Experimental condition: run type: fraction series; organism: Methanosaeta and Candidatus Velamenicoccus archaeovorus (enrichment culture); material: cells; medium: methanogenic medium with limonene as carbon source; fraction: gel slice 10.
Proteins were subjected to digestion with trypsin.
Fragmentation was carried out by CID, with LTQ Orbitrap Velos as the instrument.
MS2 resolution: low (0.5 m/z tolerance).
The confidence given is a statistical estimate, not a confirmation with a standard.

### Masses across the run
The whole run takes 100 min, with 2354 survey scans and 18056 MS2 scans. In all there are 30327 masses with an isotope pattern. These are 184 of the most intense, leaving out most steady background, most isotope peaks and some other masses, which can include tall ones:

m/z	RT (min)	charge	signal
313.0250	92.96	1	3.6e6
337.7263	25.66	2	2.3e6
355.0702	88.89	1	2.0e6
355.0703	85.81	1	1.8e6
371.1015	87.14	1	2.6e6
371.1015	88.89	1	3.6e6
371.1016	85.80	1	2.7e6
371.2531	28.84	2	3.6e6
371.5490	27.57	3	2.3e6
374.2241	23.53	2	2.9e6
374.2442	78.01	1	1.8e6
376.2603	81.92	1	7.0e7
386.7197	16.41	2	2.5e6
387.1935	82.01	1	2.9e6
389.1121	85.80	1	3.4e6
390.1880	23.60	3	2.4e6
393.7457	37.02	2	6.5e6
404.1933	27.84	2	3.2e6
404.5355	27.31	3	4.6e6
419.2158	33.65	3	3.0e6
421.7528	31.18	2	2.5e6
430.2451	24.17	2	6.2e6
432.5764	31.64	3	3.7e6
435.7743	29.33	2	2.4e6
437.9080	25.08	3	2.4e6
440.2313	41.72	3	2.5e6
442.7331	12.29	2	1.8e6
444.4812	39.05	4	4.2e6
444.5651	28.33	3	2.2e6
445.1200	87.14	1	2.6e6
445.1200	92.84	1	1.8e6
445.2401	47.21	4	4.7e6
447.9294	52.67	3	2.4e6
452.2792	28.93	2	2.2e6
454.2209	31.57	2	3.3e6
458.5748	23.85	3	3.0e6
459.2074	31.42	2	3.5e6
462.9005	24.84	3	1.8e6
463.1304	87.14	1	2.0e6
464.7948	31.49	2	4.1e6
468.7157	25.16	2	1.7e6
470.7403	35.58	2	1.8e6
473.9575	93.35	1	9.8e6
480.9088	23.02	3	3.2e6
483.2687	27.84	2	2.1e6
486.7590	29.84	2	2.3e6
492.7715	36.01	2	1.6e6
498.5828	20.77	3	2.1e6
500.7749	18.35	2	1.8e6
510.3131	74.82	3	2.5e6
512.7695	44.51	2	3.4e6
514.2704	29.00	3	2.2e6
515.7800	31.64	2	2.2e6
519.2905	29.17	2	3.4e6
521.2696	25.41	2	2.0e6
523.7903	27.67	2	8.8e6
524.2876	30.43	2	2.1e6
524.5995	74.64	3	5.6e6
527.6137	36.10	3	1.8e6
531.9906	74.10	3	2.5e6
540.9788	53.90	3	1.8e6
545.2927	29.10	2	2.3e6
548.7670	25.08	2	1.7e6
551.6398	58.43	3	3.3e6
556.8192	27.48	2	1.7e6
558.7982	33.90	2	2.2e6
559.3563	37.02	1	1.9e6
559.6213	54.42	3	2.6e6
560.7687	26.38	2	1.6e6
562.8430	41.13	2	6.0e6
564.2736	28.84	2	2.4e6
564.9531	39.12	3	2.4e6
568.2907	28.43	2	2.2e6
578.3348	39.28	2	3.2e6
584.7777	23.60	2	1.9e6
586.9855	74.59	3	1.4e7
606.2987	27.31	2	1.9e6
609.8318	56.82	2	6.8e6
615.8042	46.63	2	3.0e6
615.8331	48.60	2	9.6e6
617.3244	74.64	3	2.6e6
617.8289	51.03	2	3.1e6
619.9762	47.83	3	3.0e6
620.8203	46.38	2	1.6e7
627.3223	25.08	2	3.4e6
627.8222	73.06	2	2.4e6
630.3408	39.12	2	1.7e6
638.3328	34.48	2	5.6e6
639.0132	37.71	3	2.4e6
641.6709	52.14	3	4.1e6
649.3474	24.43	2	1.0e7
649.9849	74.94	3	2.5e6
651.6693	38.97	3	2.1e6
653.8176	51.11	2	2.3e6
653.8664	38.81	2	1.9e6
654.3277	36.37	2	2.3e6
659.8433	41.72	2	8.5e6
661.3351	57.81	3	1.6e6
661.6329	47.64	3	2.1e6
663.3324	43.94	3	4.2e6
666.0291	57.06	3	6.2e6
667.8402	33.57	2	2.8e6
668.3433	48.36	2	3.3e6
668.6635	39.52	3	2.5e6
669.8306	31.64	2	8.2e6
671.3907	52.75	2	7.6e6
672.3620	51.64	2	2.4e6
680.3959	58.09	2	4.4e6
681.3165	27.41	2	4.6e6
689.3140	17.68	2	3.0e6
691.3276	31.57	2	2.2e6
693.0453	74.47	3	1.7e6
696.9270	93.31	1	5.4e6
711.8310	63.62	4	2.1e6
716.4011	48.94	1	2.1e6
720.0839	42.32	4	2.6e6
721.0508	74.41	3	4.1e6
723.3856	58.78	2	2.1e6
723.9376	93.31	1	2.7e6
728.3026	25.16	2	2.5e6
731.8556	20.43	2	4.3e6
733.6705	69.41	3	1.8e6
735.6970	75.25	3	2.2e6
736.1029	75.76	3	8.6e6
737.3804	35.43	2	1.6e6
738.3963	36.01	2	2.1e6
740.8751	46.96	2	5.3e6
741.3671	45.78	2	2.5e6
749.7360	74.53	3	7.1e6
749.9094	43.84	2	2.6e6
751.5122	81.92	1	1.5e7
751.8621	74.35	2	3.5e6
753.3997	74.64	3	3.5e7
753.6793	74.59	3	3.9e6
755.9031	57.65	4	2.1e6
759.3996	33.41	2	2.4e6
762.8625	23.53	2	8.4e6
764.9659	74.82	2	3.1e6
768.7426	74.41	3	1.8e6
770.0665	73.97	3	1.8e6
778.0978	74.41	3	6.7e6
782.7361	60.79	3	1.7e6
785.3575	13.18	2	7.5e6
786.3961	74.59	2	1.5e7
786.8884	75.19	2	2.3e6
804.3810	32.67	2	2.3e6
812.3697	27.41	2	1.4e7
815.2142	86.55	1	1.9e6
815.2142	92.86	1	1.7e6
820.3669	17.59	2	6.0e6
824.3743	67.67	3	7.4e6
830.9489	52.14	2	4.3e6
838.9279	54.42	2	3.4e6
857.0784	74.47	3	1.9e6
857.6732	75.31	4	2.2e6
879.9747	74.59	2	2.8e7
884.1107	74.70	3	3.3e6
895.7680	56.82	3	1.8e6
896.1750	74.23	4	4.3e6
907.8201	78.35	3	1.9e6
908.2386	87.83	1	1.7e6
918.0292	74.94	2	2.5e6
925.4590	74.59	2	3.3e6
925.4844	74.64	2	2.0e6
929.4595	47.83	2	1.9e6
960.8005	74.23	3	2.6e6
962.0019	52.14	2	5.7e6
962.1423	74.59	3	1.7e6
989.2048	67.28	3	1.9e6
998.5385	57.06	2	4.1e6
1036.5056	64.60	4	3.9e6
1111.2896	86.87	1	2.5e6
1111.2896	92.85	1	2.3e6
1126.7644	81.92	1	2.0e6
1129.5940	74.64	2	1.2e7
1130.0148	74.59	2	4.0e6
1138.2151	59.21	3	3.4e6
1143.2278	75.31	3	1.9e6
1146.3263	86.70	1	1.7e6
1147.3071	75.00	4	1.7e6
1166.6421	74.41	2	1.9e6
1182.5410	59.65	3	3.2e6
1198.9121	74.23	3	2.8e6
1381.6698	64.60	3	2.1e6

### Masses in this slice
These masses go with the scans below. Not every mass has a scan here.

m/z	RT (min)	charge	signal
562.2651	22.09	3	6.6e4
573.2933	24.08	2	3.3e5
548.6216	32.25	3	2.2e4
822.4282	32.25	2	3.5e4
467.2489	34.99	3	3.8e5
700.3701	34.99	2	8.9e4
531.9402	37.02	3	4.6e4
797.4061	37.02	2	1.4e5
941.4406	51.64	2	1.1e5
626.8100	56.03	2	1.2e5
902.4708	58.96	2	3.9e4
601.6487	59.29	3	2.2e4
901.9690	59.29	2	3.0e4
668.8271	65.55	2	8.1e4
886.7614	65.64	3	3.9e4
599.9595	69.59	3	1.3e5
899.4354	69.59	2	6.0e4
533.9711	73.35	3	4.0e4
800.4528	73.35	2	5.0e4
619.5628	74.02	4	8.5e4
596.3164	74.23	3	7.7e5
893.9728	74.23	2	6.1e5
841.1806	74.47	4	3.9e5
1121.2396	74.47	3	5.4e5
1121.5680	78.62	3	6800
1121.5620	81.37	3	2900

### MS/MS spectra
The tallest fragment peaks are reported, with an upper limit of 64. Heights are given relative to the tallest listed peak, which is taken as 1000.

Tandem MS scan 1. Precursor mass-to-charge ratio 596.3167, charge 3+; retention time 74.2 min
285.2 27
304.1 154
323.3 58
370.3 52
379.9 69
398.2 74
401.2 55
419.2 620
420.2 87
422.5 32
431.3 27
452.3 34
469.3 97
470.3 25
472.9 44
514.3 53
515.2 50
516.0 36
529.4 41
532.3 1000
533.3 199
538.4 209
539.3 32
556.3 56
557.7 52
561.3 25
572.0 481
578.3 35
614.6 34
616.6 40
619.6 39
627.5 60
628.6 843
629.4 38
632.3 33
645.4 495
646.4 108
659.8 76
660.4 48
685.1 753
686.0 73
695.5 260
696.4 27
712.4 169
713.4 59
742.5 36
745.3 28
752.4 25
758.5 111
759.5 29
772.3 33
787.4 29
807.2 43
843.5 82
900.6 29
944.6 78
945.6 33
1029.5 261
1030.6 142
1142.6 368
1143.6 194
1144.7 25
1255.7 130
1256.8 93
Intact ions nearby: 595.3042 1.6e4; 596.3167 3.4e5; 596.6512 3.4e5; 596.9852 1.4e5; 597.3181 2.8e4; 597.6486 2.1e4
Putative peptide: LGNIASGVMGELLLDER (99%)
Peak identities:
285.2  b3
304.1  y2
323.3  y5^2+
370.3  a4
379.9  y6^2+
398.2  b4
401.2  y3-18
419.2  y3
420.2  y3 M+1
452.3  b5-17
469.3  b5
470.3  b5 M+1
472.9  y8^2+
514.3  y4-18
532.3  y4
533.3  y4 M+1
538.4  y9^2+ or b6-18
556.3  b6
572.0  b12^2+
616.6  y11^2+
628.6  b13^2+
645.4  y5
646.4  y5 M+1
659.8  y12^2+
685.1  b14^2+
695.5  y13^2+
712.4  b8
713.4  b8 M+1
742.5  b15^2+
758.5  y6
759.5  y6 M+1
843.5  b9
900.6  b10
944.6  y8
945.6  y8 M+1
1029.5  b11
1030.6  b11 M+1
1142.6  b12
1143.6  b12 M+1
1255.7  b13
1256.8  b13 M+1

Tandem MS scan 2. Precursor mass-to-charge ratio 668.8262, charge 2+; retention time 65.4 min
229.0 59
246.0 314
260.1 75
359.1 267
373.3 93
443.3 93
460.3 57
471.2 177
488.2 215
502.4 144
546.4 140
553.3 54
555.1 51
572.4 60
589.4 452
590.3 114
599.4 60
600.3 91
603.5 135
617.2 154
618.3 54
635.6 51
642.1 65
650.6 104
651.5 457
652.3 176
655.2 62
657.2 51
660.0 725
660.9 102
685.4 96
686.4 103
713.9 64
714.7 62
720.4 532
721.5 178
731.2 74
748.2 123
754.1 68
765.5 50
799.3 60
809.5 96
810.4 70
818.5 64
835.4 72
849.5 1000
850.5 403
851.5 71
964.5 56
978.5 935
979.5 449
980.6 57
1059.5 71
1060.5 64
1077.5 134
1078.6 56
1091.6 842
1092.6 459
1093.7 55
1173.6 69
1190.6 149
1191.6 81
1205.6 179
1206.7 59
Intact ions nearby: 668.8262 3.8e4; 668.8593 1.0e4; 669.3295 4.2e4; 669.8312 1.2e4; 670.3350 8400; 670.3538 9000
Putative peptide: MNLEEMSEILK (99%)
Peak identities:
229.0  b2-17
246.0  b2
260.1  y2
359.1  b3
373.3  y3
460.3  a4
471.2  b4-17
488.2  b4
502.4  y4
546.4  y9^2+
572.4  y5-17
589.4  y5
590.3  y5 M+1
599.4  b5-18
600.3  b5-17
603.5  y10^2+
617.2  b5
618.3  b5 M+1
660.0  precursor-18^2+
720.4  y6
721.5  y6 M+1
731.2  b6-17
748.2  b6
818.5  b7-17
835.4  b7
849.5  y7
850.5  y7 M+1
964.5  b8
978.5  y8
979.5  y8 M+1
1059.5  b9-18
1077.5  b9
1078.6  b9 M+1
1091.6  y9
1092.6  y9 M+1
1173.6  b10-17
1190.6  b10
1191.6  b10 M+1
1205.6  y10
1206.7  y10 M+1

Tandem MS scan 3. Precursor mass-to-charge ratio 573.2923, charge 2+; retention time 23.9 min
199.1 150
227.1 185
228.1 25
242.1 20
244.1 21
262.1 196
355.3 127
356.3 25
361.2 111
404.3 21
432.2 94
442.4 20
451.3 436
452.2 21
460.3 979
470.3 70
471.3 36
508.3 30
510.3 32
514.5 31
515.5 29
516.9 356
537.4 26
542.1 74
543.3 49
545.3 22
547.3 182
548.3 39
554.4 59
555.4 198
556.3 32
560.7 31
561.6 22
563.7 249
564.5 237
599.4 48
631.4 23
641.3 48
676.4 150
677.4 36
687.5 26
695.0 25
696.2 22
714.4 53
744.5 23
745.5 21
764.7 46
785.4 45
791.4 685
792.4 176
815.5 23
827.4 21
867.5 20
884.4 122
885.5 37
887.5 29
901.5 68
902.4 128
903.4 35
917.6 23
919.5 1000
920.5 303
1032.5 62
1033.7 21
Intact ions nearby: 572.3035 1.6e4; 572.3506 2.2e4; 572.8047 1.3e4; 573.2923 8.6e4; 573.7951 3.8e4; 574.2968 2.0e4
Putative peptide: ILQDEDAVSR (99%)
Peak identities:
199.1  a2
227.1  b2
244.1  y2-18
262.1  y2
355.3  b3
356.3  b3 M+1
361.2  y3
432.2  y4
451.3  y8-18^2+
460.3  y8^2+
470.3  b4
516.9  y9^2+
547.3  y5
548.3  y5 M+1
599.4  b5
676.4  y6
677.4  y6 M+1
714.4  b6
785.4  b7
791.4  y7
792.4  y7 M+1
867.5  b8-17
884.4  b8
885.5  b8 M+1
901.5  y8-18
902.4  y8-17
903.4  y8-17 M+1
919.5  y8
920.5  y8 M+1
1032.5  y9
1033.7  y9 M+1

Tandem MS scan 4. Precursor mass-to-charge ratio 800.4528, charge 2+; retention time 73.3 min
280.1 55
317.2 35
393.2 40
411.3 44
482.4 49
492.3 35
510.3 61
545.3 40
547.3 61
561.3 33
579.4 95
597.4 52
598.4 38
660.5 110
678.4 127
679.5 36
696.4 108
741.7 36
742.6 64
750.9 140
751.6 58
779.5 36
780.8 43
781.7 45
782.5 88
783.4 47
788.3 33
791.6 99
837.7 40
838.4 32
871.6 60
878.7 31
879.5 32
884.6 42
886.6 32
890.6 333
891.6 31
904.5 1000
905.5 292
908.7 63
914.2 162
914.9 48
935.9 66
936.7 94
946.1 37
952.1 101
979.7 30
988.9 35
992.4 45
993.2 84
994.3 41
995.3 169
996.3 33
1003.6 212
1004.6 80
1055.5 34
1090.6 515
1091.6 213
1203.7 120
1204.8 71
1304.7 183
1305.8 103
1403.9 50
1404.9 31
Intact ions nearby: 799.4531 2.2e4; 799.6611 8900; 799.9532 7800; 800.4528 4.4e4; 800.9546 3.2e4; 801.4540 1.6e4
Putative peptide: VPVTLSVPFDLDGLK (99%)
Peak identities:
317.2  y3
482.4  a5
492.3  b5-18
510.3  b5
545.3  y5
579.4  b6-18
597.4  b6
660.5  y6
678.4  b7-18
679.5  b7-18 M+1
696.4  b7
750.9  y14^2+
791.6  precursor-18^2+
904.5  y8
905.5  y8 M+1
1003.6  y9
1004.6  y9 M+1
1055.5  b10
1090.6  y10
1091.6  y10 M+1
1203.7  y11
1204.8  y11 M+1
1304.7  y12
1305.8  y12 M+1
1403.9  y13
1404.9  y13 M+1

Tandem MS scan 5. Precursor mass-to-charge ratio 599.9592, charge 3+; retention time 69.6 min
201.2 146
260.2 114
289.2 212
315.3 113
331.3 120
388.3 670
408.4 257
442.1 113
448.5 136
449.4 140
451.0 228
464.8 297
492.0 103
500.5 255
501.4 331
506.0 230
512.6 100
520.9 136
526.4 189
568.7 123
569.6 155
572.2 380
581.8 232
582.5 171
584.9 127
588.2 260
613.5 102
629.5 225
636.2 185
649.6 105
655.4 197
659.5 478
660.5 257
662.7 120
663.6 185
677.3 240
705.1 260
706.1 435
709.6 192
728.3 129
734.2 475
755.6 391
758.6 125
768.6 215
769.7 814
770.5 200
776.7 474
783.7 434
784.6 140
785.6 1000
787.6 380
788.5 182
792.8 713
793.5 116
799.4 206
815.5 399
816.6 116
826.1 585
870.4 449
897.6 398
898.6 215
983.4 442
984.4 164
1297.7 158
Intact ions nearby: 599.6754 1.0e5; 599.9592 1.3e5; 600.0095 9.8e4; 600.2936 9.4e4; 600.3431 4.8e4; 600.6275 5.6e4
Putative peptide: DIDEYYAIGEQIVNR (99%)
Peak identities:
201.2  a2
289.2  y2
315.3  y5^2+
388.3  y3
408.4  y7^2+
464.8  y8^2+
500.5  y9^2+
501.4  y4
520.9  b9^2+
581.8  y10^2+
629.5  y5
636.2  b5
649.6  b11^2+
663.6  y11^2+
706.1  b12^2+
728.3  y12^2+
755.6  b13^2+
785.6  y13^2+
799.4  b6
815.5  y7
816.6  y7 M+1
870.4  b7
983.4  b8
984.4  b8 M+1
1297.7  b11

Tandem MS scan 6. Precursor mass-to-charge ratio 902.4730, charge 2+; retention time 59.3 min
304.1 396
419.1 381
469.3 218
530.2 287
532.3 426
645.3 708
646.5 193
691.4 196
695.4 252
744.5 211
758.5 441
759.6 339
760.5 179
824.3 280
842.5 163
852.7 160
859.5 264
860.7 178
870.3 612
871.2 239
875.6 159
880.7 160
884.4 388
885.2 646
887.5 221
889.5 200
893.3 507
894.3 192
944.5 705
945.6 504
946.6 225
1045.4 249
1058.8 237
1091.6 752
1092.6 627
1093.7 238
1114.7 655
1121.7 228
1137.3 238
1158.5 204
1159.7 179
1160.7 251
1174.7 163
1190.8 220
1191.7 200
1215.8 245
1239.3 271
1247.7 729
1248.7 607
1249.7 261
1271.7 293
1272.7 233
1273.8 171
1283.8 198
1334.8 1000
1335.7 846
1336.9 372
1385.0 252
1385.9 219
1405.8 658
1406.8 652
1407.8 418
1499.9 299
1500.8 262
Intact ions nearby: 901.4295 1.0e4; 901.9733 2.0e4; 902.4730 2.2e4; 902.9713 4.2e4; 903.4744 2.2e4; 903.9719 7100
Putative peptide: LGNIASGVM(+15.99)GELLLDER selected as M+1 (99%)
Peak identities:
304.1  y2
419.1  y3
469.3  b5
532.3  y4
645.3  y5
695.4  b8-17
758.5  y6
842.5  b9-17
859.5  b9
887.5  y7
893.3  precursor-18^2+
944.5  y8
945.6  y8 M+1
1045.4  b11
1091.6  y9
1092.6  y9 M+1
1158.5  b12
1159.7  b12 M+1
1247.7  y11
1248.7  y11 M+1
1271.7  b13
1272.7  b13 M+1
1334.8  y12
1335.7  y12 M+1
1405.8  y13
1406.8  y13 M+1
1499.9  b15

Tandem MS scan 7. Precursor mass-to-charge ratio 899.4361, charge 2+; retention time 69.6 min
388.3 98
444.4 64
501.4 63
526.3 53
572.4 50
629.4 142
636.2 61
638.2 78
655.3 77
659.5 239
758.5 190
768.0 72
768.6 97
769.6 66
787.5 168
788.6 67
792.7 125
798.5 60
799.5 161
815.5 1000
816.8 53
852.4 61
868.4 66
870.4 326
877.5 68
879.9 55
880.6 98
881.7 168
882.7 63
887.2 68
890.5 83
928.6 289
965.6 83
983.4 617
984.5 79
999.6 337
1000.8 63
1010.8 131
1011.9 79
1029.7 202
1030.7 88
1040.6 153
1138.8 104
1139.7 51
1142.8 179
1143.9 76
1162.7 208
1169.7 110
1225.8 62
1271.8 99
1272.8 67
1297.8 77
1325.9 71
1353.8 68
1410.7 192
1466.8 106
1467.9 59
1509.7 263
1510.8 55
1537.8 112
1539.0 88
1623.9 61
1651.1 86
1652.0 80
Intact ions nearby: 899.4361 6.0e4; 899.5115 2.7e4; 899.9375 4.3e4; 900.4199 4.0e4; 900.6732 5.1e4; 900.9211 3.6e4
Same neutral mass as scan 5, in a different charge state and at about the same time. Shared peaks include that scan's b6, b7, b8, b11, y3, y4, y5 and y7.
Putative peptide: DIDEYYAIGEQIVNR (99%)
Peak identities:
388.3  y3
501.4  y4
629.4  y5
758.5  y6
798.5  y7-17
799.5  b6
815.5  y7
852.4  b7-18
870.4  b7
890.5  precursor-18^2+
928.6  y8
965.6  b8-18
983.4  b8
984.5  b8 M+1
999.6  y9
1000.8  y9 M+1
1040.6  b9
1162.7  y10
1169.7  b10
1297.8  b11
1325.9  y11
1410.7  b12
1509.7  b13
1510.8  b13 M+1
1623.9  b14

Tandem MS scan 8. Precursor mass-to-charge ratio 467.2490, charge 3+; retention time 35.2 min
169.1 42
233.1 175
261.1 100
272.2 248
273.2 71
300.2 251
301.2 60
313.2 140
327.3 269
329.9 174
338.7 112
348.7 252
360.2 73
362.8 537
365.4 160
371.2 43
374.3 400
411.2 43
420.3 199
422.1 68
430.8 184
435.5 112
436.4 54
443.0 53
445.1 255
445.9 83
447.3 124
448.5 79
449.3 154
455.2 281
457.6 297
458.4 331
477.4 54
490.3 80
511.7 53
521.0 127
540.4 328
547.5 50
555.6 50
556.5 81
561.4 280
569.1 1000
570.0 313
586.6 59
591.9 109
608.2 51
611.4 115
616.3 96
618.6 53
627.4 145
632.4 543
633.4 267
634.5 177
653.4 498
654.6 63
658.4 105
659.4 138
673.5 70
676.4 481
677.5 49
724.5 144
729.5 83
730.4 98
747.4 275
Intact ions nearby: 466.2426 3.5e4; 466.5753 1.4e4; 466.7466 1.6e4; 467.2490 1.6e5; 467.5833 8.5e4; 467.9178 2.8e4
Putative peptide: AHFALLADNSAAAK (99%)
Peak identities:
272.2  y3-17
327.3  b6^2+
338.7  y7^2+
360.2  y4
362.8  b7^2+
374.3  y8^2+
420.3  b8^2+
430.8  y9^2+
447.3  y5
477.4  b9^2+
521.0  b10^2+
540.4  b5
556.5  b11^2+
561.4  y6
591.9  b12^2+
627.4  b13^2+
653.4  b6
654.6  b6 M+1
659.4  y7-17
676.4  y7
677.5  y7 M+1
724.5  b7
747.4  y8

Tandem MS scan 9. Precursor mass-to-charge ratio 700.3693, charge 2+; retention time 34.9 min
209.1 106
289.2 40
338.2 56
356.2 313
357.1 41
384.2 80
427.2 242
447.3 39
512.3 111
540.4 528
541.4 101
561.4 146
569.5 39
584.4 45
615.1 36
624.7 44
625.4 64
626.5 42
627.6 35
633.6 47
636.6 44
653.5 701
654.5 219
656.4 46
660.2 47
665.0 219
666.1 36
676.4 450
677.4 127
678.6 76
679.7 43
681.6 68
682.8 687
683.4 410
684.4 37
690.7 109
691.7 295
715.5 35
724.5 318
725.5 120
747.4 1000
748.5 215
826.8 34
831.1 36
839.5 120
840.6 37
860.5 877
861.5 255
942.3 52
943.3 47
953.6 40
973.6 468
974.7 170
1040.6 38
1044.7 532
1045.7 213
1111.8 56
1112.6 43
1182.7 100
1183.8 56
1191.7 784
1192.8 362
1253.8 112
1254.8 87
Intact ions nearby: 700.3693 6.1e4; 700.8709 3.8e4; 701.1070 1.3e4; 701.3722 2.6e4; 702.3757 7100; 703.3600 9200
The same neutral mass as scan 8, at another charge and at about the same time. Shared peaks include scan 8's b5, b6, b7, y5, y6, y7 and y8.
Putative peptide: AHFALLADNSAAAK (99%)
Peak identities:
209.1  b2
289.2  y3
338.2  b3-18
356.2  b3
357.1  b3 M+1
427.2  b4
447.3  y5
540.4  b5
541.4  b5 M+1
561.4  y6
625.4  a6
653.5  b6
654.5  b6 M+1
665.0  y13^2+
676.4  y7
677.4  y7 M+1
691.7  precursor-18^2+
724.5  b7
725.5  b7 M+1
747.4  y8
748.5  y8 M+1
839.5  b8
840.6  b8 M+1
860.5  y9
861.5  y9 M+1
953.6  b9
973.6  y10
974.7  y10 M+1
1040.6  b10
1044.7  y11
1045.7  y11 M+1
1111.8  b11
1112.6  b11 M+1
1182.7  b12
1183.8  b12 M+1
1191.7  y12
1192.8  y12 M+1
1253.8  b13
1254.8  b13 M+1

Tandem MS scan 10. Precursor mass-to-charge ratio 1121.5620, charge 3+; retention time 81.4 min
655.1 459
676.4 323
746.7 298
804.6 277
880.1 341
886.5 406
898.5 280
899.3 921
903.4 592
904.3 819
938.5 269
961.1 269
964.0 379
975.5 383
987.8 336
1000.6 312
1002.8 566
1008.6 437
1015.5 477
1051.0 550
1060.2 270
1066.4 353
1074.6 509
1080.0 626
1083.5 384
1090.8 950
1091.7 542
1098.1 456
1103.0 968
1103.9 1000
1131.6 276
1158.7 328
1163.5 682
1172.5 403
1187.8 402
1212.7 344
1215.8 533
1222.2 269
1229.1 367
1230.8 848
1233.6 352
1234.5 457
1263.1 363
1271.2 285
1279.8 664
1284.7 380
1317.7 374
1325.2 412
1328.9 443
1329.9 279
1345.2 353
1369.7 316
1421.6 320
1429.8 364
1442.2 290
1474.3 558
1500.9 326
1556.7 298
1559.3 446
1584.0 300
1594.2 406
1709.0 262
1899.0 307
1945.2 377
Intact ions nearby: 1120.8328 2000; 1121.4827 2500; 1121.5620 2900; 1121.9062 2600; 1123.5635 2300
Putative peptide: RDEAFLSSLAPNYGGN(+0.98)LDIIGGVVVESGDGALR (60%); or RDEAFLSSLAPN(+0.98)YGGNLDIIGGVVVESGDGALR (20%)
Peak identities, taking the likeliest candidate:
804.6  y8
904.3  b17^2+
1002.8  y10
1074.6  b20^2+
1090.8  b10
1091.7  b10 M+1
1103.0  b21^2+
1131.6  b22^2+
1158.7  y12
1187.8  b11
1215.8  y13
1229.1  y25^2+
1230.8  b24^2+
1271.2  b25-18^2+
1328.9  y14
1329.9  y14 M+1
1442.2  y15
1474.3  b29^2+
1899.0  y20

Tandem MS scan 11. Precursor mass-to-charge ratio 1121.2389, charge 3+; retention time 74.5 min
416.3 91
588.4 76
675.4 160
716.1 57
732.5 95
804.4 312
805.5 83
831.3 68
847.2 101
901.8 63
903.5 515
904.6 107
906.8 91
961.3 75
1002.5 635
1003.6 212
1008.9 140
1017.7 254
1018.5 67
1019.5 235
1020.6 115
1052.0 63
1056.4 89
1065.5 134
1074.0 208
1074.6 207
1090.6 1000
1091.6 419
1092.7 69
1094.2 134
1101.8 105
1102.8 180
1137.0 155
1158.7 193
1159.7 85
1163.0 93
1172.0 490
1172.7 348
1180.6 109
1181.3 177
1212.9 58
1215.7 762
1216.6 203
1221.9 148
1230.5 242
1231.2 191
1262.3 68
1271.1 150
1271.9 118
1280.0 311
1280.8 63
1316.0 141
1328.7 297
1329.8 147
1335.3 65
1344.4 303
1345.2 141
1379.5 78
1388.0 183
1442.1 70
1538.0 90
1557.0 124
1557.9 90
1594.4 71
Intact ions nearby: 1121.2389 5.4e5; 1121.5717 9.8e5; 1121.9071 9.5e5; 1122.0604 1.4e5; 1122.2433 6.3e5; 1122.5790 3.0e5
Putative peptide: RDEAFLSSLAPNYGGNLDIIGGVVVESGDGALR (99%)
Peak identities:
416.3  y4
588.4  y6
675.4  y7
732.5  b6
804.4  y8
805.5  y8 M+1
847.2  b16^2+
903.5  y9
904.6  y9 M+1
961.3  b18^2+
1002.5  y10
1003.6  y10 M+1
1017.7  b19^2+
1019.5  b9
1020.6  b9 M+1
1074.0  b20^2+
1090.6  b10
1091.6  b10 M+1
1102.8  b21^2+
1137.0  y23^2+
1158.7  y12
1159.7  y12 M+1
1172.0  y24^2+
1180.6  b23^2+
1215.7  y13
1216.6  y13 M+1
1230.5  b24^2+
1280.0  b25^2+
1316.0  y27^2+
1328.7  y14
1329.8  y14 M+1
1335.3  b26-18^2+
1344.4  b26^2+
1388.0  b27^2+
1538.0  b31^2+
1557.0  y16
1557.9  y16 M+1

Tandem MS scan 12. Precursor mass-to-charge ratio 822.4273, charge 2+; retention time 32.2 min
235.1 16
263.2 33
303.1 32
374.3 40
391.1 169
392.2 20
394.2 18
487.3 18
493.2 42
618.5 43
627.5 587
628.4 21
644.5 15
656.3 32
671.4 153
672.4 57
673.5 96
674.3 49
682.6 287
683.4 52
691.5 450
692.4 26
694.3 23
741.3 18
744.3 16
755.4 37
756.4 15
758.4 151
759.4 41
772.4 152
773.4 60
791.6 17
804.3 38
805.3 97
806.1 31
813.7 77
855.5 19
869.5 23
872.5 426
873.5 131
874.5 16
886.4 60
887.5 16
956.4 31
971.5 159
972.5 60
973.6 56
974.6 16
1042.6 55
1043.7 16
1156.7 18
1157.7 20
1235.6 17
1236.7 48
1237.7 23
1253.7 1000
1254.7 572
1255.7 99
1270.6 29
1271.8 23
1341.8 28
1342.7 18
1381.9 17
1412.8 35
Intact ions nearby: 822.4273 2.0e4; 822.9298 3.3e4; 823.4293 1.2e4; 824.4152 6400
Putative peptide: YVQPNAVNSPSLAAGR (99%)
Peak identities:
263.2  b2
303.1  y3
391.1  b3
392.2  b3 M+1
487.3  y5
618.5  y13-18^2+
627.5  y13^2+
656.3  b6-17
671.4  y7
672.4  y7 M+1
673.5  b6
674.3  b6 M+1
682.6  y14-18^2+
691.5  y14^2+
755.4  b7-17
756.4  b7-17 M+1
758.4  y8
759.4  y8 M+1
772.4  b7
773.4  b7 M+1
813.7  precursor-18^2+
869.5  b8-17
872.5  y9
873.5  y9 M+1
886.4  b8
887.5  b8 M+1
956.4  b9-17
971.5  y10
972.5  y10 M+1
1157.7  b11
1235.6  y13-18
1236.7  y13-17
1237.7  y13-17 M+1
1253.7  y13
1254.7  y13 M+1
1270.6  b12
1271.8  b12 M+1
1341.8  b13
1342.7  b13 M+1
1412.8  b14

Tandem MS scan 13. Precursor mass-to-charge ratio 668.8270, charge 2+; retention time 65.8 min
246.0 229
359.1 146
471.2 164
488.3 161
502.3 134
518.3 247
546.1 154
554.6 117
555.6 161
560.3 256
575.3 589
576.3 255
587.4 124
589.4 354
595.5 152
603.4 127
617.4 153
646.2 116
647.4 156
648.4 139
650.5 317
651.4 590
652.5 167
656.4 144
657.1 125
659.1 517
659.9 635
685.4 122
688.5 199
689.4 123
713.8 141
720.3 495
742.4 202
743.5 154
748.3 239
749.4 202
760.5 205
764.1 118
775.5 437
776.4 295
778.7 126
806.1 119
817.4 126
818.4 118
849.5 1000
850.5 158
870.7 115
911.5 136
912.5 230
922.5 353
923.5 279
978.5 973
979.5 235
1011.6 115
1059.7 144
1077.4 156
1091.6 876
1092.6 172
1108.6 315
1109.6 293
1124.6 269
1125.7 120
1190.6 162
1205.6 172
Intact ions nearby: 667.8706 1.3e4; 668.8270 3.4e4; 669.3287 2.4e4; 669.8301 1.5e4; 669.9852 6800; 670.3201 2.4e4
The same precursor as scan 2 and at about the same time. Shared peaks include that scan's y4, y5, y6, y7, y8, y9, y10 and y10^2+.
Putative peptide: MNLEEMSEILK (99%)
Peak identities:
246.0  b2
359.1  b3
471.2  b4-17
488.3  b4
502.3  y4
589.4  y5
603.4  y10^2+
617.4  b5
659.9  precursor-18^2+
720.3  y6
748.3  b6
849.5  y7
850.5  y7 M+1
978.5  y8
979.5  y8 M+1
1077.4  b9
1091.6  y9
1092.6  y9 M+1
1190.6  b10
1205.6  y10

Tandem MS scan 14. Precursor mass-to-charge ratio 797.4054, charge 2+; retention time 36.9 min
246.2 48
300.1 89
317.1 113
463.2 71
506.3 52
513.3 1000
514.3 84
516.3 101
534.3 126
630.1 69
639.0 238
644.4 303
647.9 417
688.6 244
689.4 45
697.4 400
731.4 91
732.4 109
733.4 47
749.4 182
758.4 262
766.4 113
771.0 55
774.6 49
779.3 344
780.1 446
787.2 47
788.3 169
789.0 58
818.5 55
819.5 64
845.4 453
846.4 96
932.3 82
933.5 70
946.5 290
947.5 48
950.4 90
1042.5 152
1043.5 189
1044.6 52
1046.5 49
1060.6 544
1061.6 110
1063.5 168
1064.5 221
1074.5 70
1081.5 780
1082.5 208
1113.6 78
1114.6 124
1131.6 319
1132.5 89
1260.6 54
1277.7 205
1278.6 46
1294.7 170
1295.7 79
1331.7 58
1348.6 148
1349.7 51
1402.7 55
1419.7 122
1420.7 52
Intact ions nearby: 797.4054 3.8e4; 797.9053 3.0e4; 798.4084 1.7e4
Putative peptide: SIVYANTSNMPVAAR (99%)
Peak identities:
246.2  y2
300.1  b3 or y3-17
317.1  y3
463.2  b4
506.3  a5
513.3  y5
514.3  y5 M+1
516.3  b5-18
534.3  b5
639.0  y12-18^2+
644.4  y6
647.9  y12^2+
697.4  y13^2+
731.4  b7-18
732.4  b7-17
733.4  b7-17 M+1
749.4  b7
758.4  y7
788.3  precursor-18^2+
818.5  b8-18
819.5  b8-17
845.4  y8
846.4  y8 M+1
946.5  y9
947.5  y9 M+1
950.4  b9
1042.5  y10-18
1043.5  y10-17
1044.6  y10-17 M+1
1060.6  y10
1061.6  y10 M+1
1063.5  b10-18
1064.5  b10-17
1081.5  b10
1082.5  b10 M+1
1113.6  y11-18
1114.6  y11-17
1131.6  y11
1132.5  y11 M+1
1260.6  b12-17
1277.7  b12
1278.6  b12 M+1
1294.7  y12
1295.7  y12 M+1
1331.7  b13-17
1348.6  b13
1349.7  b13 M+1
1402.7  b14-17
1419.7  b14
1420.7  b14 M+1

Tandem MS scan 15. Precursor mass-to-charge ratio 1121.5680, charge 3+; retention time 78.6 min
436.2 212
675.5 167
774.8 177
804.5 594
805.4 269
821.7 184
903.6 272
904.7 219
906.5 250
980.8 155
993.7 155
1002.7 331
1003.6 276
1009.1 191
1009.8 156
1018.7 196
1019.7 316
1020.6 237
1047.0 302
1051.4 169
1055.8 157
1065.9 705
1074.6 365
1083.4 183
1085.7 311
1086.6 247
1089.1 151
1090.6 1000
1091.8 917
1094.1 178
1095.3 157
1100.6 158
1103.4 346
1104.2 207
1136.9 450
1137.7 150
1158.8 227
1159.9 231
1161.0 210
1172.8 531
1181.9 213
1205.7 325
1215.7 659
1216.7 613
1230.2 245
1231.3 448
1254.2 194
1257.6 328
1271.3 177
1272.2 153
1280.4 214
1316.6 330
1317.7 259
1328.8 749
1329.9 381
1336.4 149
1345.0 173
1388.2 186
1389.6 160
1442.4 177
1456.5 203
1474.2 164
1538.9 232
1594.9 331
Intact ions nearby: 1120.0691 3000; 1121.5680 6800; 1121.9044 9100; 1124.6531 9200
Putative peptide: RDEAFLSSLAPNYGGN(+0.98)LDIIGGVVVESGDGALR (45%); or RDEAFLSSLAPN(+0.98)YGGNLDIIGGVVVESGDGALR (35%)
Peak identities, taking the likeliest candidate:
675.5  y7
804.5  y8
805.4  y8 M+1
903.6  y9
906.5  b8
1002.7  y10
1009.1  b19-18^2+
1019.7  b9
1020.6  b9 M+1
1074.6  b20^2+
1090.6  b10
1103.4  b21^2+
1136.9  y23^2+
1158.8  y12
1172.8  y24^2+
1215.7  y13
1216.7  y13 M+1
1271.3  b25-18^2+
1280.4  b25^2+
1316.6  y27^2+
1328.8  y14
1329.9  y14 M+1
1345.0  b26^2+
1388.2  b27^2+
1474.2  b29^2+
1594.9  b32^2+

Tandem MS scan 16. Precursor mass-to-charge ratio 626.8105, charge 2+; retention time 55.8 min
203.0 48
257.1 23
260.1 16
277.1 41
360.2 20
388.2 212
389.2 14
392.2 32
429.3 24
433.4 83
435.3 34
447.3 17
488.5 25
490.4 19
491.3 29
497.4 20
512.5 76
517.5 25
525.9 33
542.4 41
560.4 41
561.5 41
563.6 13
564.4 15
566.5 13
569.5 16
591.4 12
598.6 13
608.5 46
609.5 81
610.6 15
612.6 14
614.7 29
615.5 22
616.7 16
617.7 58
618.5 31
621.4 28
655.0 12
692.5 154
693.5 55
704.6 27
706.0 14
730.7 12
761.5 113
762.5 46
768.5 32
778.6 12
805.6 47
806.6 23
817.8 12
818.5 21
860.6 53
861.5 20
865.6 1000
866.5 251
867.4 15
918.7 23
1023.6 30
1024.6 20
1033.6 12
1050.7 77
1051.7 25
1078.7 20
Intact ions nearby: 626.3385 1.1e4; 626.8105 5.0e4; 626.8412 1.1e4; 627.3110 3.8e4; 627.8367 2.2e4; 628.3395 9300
Putative peptide: MAGQPFGEFLR (99%)
Peak identities:
203.0  b2
360.2  a4
388.2  b4
389.2  b4 M+1
433.4  y7^2+
435.3  y3
497.4  y8^2+
525.9  y9^2+
561.5  y10^2+
621.4  y5
768.5  y6
818.5  b8
865.6  y7
866.5  y7 M+1

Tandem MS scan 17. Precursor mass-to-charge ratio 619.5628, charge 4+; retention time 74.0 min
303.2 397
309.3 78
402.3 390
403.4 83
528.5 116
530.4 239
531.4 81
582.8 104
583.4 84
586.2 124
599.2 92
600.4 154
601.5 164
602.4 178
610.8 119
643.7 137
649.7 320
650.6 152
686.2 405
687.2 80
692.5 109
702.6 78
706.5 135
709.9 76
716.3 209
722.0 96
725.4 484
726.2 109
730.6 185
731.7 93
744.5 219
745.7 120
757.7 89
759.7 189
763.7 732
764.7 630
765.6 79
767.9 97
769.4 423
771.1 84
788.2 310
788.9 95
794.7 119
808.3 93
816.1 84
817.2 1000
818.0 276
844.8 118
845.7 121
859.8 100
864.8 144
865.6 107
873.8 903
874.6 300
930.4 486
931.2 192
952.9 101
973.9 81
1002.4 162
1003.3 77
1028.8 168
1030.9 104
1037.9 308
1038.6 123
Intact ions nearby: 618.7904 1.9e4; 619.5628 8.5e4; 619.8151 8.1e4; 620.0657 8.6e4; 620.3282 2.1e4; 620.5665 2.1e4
Putative peptide: AVAAEEKENLDEAFDLLSQVGAR (99%)
Peak identities:
303.2  y3
309.3  y6^2+
402.3  y4
403.4  y4 M+1
528.5  b10^2+
530.4  y5
531.4  y5 M+1
586.2  b11^2+
600.4  y6-17
686.2  b13^2+
722.0  y19^3+
730.6  y7
731.7  y7 M+1
759.7  b14^2+
767.9  y14^2+
769.4  y21^3+
817.2  b15^2+
873.8  b16^2+
930.4  b17^2+
973.9  b18^2+
1037.9  b19^2+
1038.6  b10-17

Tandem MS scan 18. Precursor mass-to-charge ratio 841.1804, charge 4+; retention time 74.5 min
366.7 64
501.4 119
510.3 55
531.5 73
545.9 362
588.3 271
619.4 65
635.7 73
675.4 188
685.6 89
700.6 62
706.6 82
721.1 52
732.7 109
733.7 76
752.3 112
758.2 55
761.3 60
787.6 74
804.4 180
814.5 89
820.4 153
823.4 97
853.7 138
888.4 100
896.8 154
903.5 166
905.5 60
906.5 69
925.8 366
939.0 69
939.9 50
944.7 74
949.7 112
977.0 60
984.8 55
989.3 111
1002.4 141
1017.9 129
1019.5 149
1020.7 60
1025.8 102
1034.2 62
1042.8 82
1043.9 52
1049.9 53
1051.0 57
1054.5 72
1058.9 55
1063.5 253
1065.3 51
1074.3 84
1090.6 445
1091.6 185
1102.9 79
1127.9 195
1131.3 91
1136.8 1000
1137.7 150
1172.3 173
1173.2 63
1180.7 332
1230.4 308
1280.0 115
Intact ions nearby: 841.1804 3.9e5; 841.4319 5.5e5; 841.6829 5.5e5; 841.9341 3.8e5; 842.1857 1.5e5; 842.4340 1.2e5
The same neutral mass as scan 11, at another charge and at about the same time. The peaks in common include scan 11's b23^2+, b24^2+, b25^2+, y6, y7, y8, y23^2+ and y24^2+.
Putative peptide: RDEAFLSSLAPNYGGNLDIIGGVVVESGDGALR (99%)
Peak identities:
366.7  b6^2+
510.3  b9^2+
545.9  b10^2+
588.3  y6
619.4  b5
675.4  y7
804.4  y8
888.4  b8-18
903.5  y9 or b17^2+
906.5  b8
949.7  y20^2+
1017.9  b19^2+
1019.5  b9
1020.7  b9 M+1
1074.3  b20^2+
1090.6  b10
1091.6  b10 M+1
1102.9  b21^2+
1131.3  b22^2+
1136.8  y23^2+
1172.3  y24^2+
1180.7  b23^2+
1230.4  b24^2+
1280.0  b25^2+

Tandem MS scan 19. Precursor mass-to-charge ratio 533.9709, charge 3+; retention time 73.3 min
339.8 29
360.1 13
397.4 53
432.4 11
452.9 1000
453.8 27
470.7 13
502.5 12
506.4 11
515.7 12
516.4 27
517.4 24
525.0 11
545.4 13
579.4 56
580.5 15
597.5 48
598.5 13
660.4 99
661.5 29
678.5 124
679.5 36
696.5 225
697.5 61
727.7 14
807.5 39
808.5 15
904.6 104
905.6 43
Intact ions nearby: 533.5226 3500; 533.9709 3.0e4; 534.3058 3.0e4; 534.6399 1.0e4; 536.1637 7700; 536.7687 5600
Same neutral mass as scan 4, in a different charge state and at about the same time. Shared peaks include scan 4's b6, b7, y6 and y8.
Putative peptide: VPVTLSVPFDLDGLK (99%)
Peak identities:
339.8  b7-18^2+
397.4  b4
452.9  y8^2+
579.4  b6-18
580.5  b6-18 M+1
597.5  b6
598.5  b6 M+1
660.4  y6
661.5  y6 M+1
678.5  b7-18
679.5  b7-18 M+1
696.5  b7
697.5  b7 M+1
807.5  y7
808.5  y7 M+1
904.6  y8
905.6  y8 M+1

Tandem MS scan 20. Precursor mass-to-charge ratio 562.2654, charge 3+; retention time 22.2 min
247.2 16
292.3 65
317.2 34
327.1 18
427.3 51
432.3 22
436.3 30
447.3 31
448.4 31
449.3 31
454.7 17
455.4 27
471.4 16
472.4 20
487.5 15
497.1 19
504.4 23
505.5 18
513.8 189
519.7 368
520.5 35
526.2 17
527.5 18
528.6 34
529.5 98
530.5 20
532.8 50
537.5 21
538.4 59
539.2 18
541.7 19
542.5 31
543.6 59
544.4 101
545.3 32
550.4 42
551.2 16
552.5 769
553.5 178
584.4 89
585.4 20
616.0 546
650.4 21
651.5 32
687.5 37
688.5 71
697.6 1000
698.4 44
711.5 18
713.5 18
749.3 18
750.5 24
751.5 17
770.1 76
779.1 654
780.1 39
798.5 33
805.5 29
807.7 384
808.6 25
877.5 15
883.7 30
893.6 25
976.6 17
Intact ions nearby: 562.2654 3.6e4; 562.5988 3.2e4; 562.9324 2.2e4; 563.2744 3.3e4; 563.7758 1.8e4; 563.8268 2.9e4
Putative peptide: AGYYTGEETEPSRPK (99%)
Peak identities:
292.3  b3
436.3  b8^2+
513.8  y13-18^3+
519.7  y13^3+
584.4  y5
585.4  y5 M+1
616.0  y11^2+
697.6  y12^2+
779.1  y13^2+
807.7  y14^2+

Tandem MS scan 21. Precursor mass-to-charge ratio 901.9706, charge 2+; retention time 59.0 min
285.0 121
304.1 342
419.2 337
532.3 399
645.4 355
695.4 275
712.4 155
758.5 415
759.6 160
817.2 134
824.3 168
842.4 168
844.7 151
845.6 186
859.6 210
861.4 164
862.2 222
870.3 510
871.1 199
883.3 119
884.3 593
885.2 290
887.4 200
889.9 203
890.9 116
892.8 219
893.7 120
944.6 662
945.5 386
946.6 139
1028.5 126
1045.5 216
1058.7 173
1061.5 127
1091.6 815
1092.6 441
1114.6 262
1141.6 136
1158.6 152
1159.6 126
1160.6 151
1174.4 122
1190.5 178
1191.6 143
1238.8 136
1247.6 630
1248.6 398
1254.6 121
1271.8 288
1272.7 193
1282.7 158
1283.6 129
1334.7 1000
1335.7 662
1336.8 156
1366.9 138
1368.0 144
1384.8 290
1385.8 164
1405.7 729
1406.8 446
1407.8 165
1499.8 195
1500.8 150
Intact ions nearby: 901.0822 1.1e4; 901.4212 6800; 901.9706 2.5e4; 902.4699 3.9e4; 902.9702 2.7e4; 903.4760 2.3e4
Relative to scan 1, the neutral mass is about 16.00 Da heavier. Shared peaks include that scan's b8, y2, y3, y4, y5, y6 and y8. Shifted by that mass: that scan's b11 to 1045.5, b12 to 1158.6, b13 to 1271.8.
Putative peptide: LGNIASGVM(+15.99)GELLLDER (99%)
Peak identities:
304.1  y2
419.2  y3
532.3  y4
645.4  y5
695.4  b8-17
712.4  b8
758.5  y6
759.6  y6 M+1
817.2  y15^2+
842.4  b9-17
845.6  y16^2+
887.4  y7
892.8  precursor-18^2+
944.6  y8
945.5  y8 M+1
1028.5  b11-17
1045.5  b11
1091.6  y9
1092.6  y9 M+1
1141.6  b12-17
1158.6  b12
1159.6  b12 M+1
1190.5  y10
1191.6  y10 M+1
1247.6  y11
1248.6  y11 M+1
1254.6  b13-17
1271.8  b13
1272.7  b13 M+1
1334.7  y12
1335.7  y12 M+1
1384.8  b14
1385.8  b14 M+1
1405.7  y13
1406.8  y13 M+1
1499.8  b15

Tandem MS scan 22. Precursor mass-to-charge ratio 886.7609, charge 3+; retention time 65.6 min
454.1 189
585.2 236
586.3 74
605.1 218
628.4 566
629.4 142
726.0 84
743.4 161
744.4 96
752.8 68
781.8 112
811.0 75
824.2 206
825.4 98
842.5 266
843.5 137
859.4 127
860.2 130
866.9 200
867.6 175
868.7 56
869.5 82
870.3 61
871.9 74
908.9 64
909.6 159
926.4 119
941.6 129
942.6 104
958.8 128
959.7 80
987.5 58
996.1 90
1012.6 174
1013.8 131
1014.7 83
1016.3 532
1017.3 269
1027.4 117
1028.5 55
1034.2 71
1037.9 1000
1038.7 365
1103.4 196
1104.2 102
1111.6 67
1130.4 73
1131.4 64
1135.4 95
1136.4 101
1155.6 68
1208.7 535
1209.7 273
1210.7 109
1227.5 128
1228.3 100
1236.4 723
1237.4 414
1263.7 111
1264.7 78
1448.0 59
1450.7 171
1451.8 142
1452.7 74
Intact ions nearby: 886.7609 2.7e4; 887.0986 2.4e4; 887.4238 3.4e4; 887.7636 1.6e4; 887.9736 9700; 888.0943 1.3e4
Putative peptide: unknown

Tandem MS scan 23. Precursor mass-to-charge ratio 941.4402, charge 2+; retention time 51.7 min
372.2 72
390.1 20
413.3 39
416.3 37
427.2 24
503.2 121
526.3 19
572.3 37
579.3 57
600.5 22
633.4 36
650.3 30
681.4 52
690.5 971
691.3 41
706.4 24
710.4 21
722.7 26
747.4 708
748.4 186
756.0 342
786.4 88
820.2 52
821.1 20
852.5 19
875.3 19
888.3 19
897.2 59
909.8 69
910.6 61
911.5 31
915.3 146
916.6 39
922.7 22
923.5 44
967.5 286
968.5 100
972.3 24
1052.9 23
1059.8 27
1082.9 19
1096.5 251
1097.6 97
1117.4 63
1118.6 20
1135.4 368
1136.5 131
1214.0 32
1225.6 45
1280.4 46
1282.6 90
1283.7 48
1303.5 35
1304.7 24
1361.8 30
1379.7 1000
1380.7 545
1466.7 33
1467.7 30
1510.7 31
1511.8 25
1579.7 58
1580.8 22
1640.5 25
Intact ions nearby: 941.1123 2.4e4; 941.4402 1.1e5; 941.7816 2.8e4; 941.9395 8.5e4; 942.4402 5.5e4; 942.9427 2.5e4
Putative peptide: LEEMPGEEGYPAYLGAR (99%)
Peak identities:
372.2  b3
416.3  y4
503.2  b4
572.3  a5
579.3  y5
650.3  y6
681.4  y13-18^2+
690.5  y13^2+
747.4  y7
748.4  y7 M+1
756.0  y14^2+
786.4  b7
910.6  y8
911.5  y8 M+1
915.3  b8
967.5  y9
968.5  y9 M+1
972.3  b9
1096.5  y10
1097.6  y10 M+1
1117.4  b10-18
1118.6  b10-18 M+1
1135.4  b10
1136.5  b10 M+1
1225.6  y11
1282.6  y12
1283.7  y12 M+1
1303.5  b12
1379.7  y13
1380.7  y13 M+1
1466.7  b13
1467.7  b13 M+1
1510.7  y14
1511.8  y14 M+1
1579.7  b14
1580.8  b14 M+1

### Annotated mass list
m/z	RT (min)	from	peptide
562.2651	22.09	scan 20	AGYYTGEETEPSRPK
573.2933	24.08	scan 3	ILQDEDAVSR
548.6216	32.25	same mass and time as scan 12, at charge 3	YVQPNAVNSPSLAAGR
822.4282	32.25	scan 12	YVQPNAVNSPSLAAGR
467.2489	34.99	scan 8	AHFALLADNSAAAK
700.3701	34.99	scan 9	AHFALLADNSAAAK
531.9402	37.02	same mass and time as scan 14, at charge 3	SIVYANTSNMPVAAR
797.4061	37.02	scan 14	SIVYANTSNMPVAAR
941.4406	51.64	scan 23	LEEMPGEEGYPAYLGAR
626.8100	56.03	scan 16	MAGQPFGEFLR
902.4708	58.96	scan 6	LGNIASGVM(+15.99)GELLLDER selected as M+1
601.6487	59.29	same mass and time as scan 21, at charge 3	LGNIASGVM(+15.99)GELLLDER
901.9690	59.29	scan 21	LGNIASGVM(+15.99)GELLLDER
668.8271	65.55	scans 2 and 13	MNLEEMSEILK
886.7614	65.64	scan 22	unassigned
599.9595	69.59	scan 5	DIDEYYAIGEQIVNR
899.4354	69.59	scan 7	DIDEYYAIGEQIVNR
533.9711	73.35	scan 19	VPVTLSVPFDLDGLK
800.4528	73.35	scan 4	VPVTLSVPFDLDGLK
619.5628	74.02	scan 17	AVAAEEKENLDEAFDLLSQVGAR
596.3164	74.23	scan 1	LGNIASGVMGELLLDER
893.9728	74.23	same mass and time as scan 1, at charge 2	LGNIASGVMGELLLDER
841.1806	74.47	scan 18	RDEAFLSSLAPNYGGNLDIIGGVVVESGDGALR
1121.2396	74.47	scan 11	RDEAFLSSLAPNYGGNLDIIGGVVVESGDGALR
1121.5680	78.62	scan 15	RDEAFLSSLAPNYGGN(+0.98)LDIIGGVVVESGDGALR (only a guess)
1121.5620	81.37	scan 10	RDEAFLSSLAPNYGGN(+0.98)LDIIGGVVVESGDGALR (uncertain)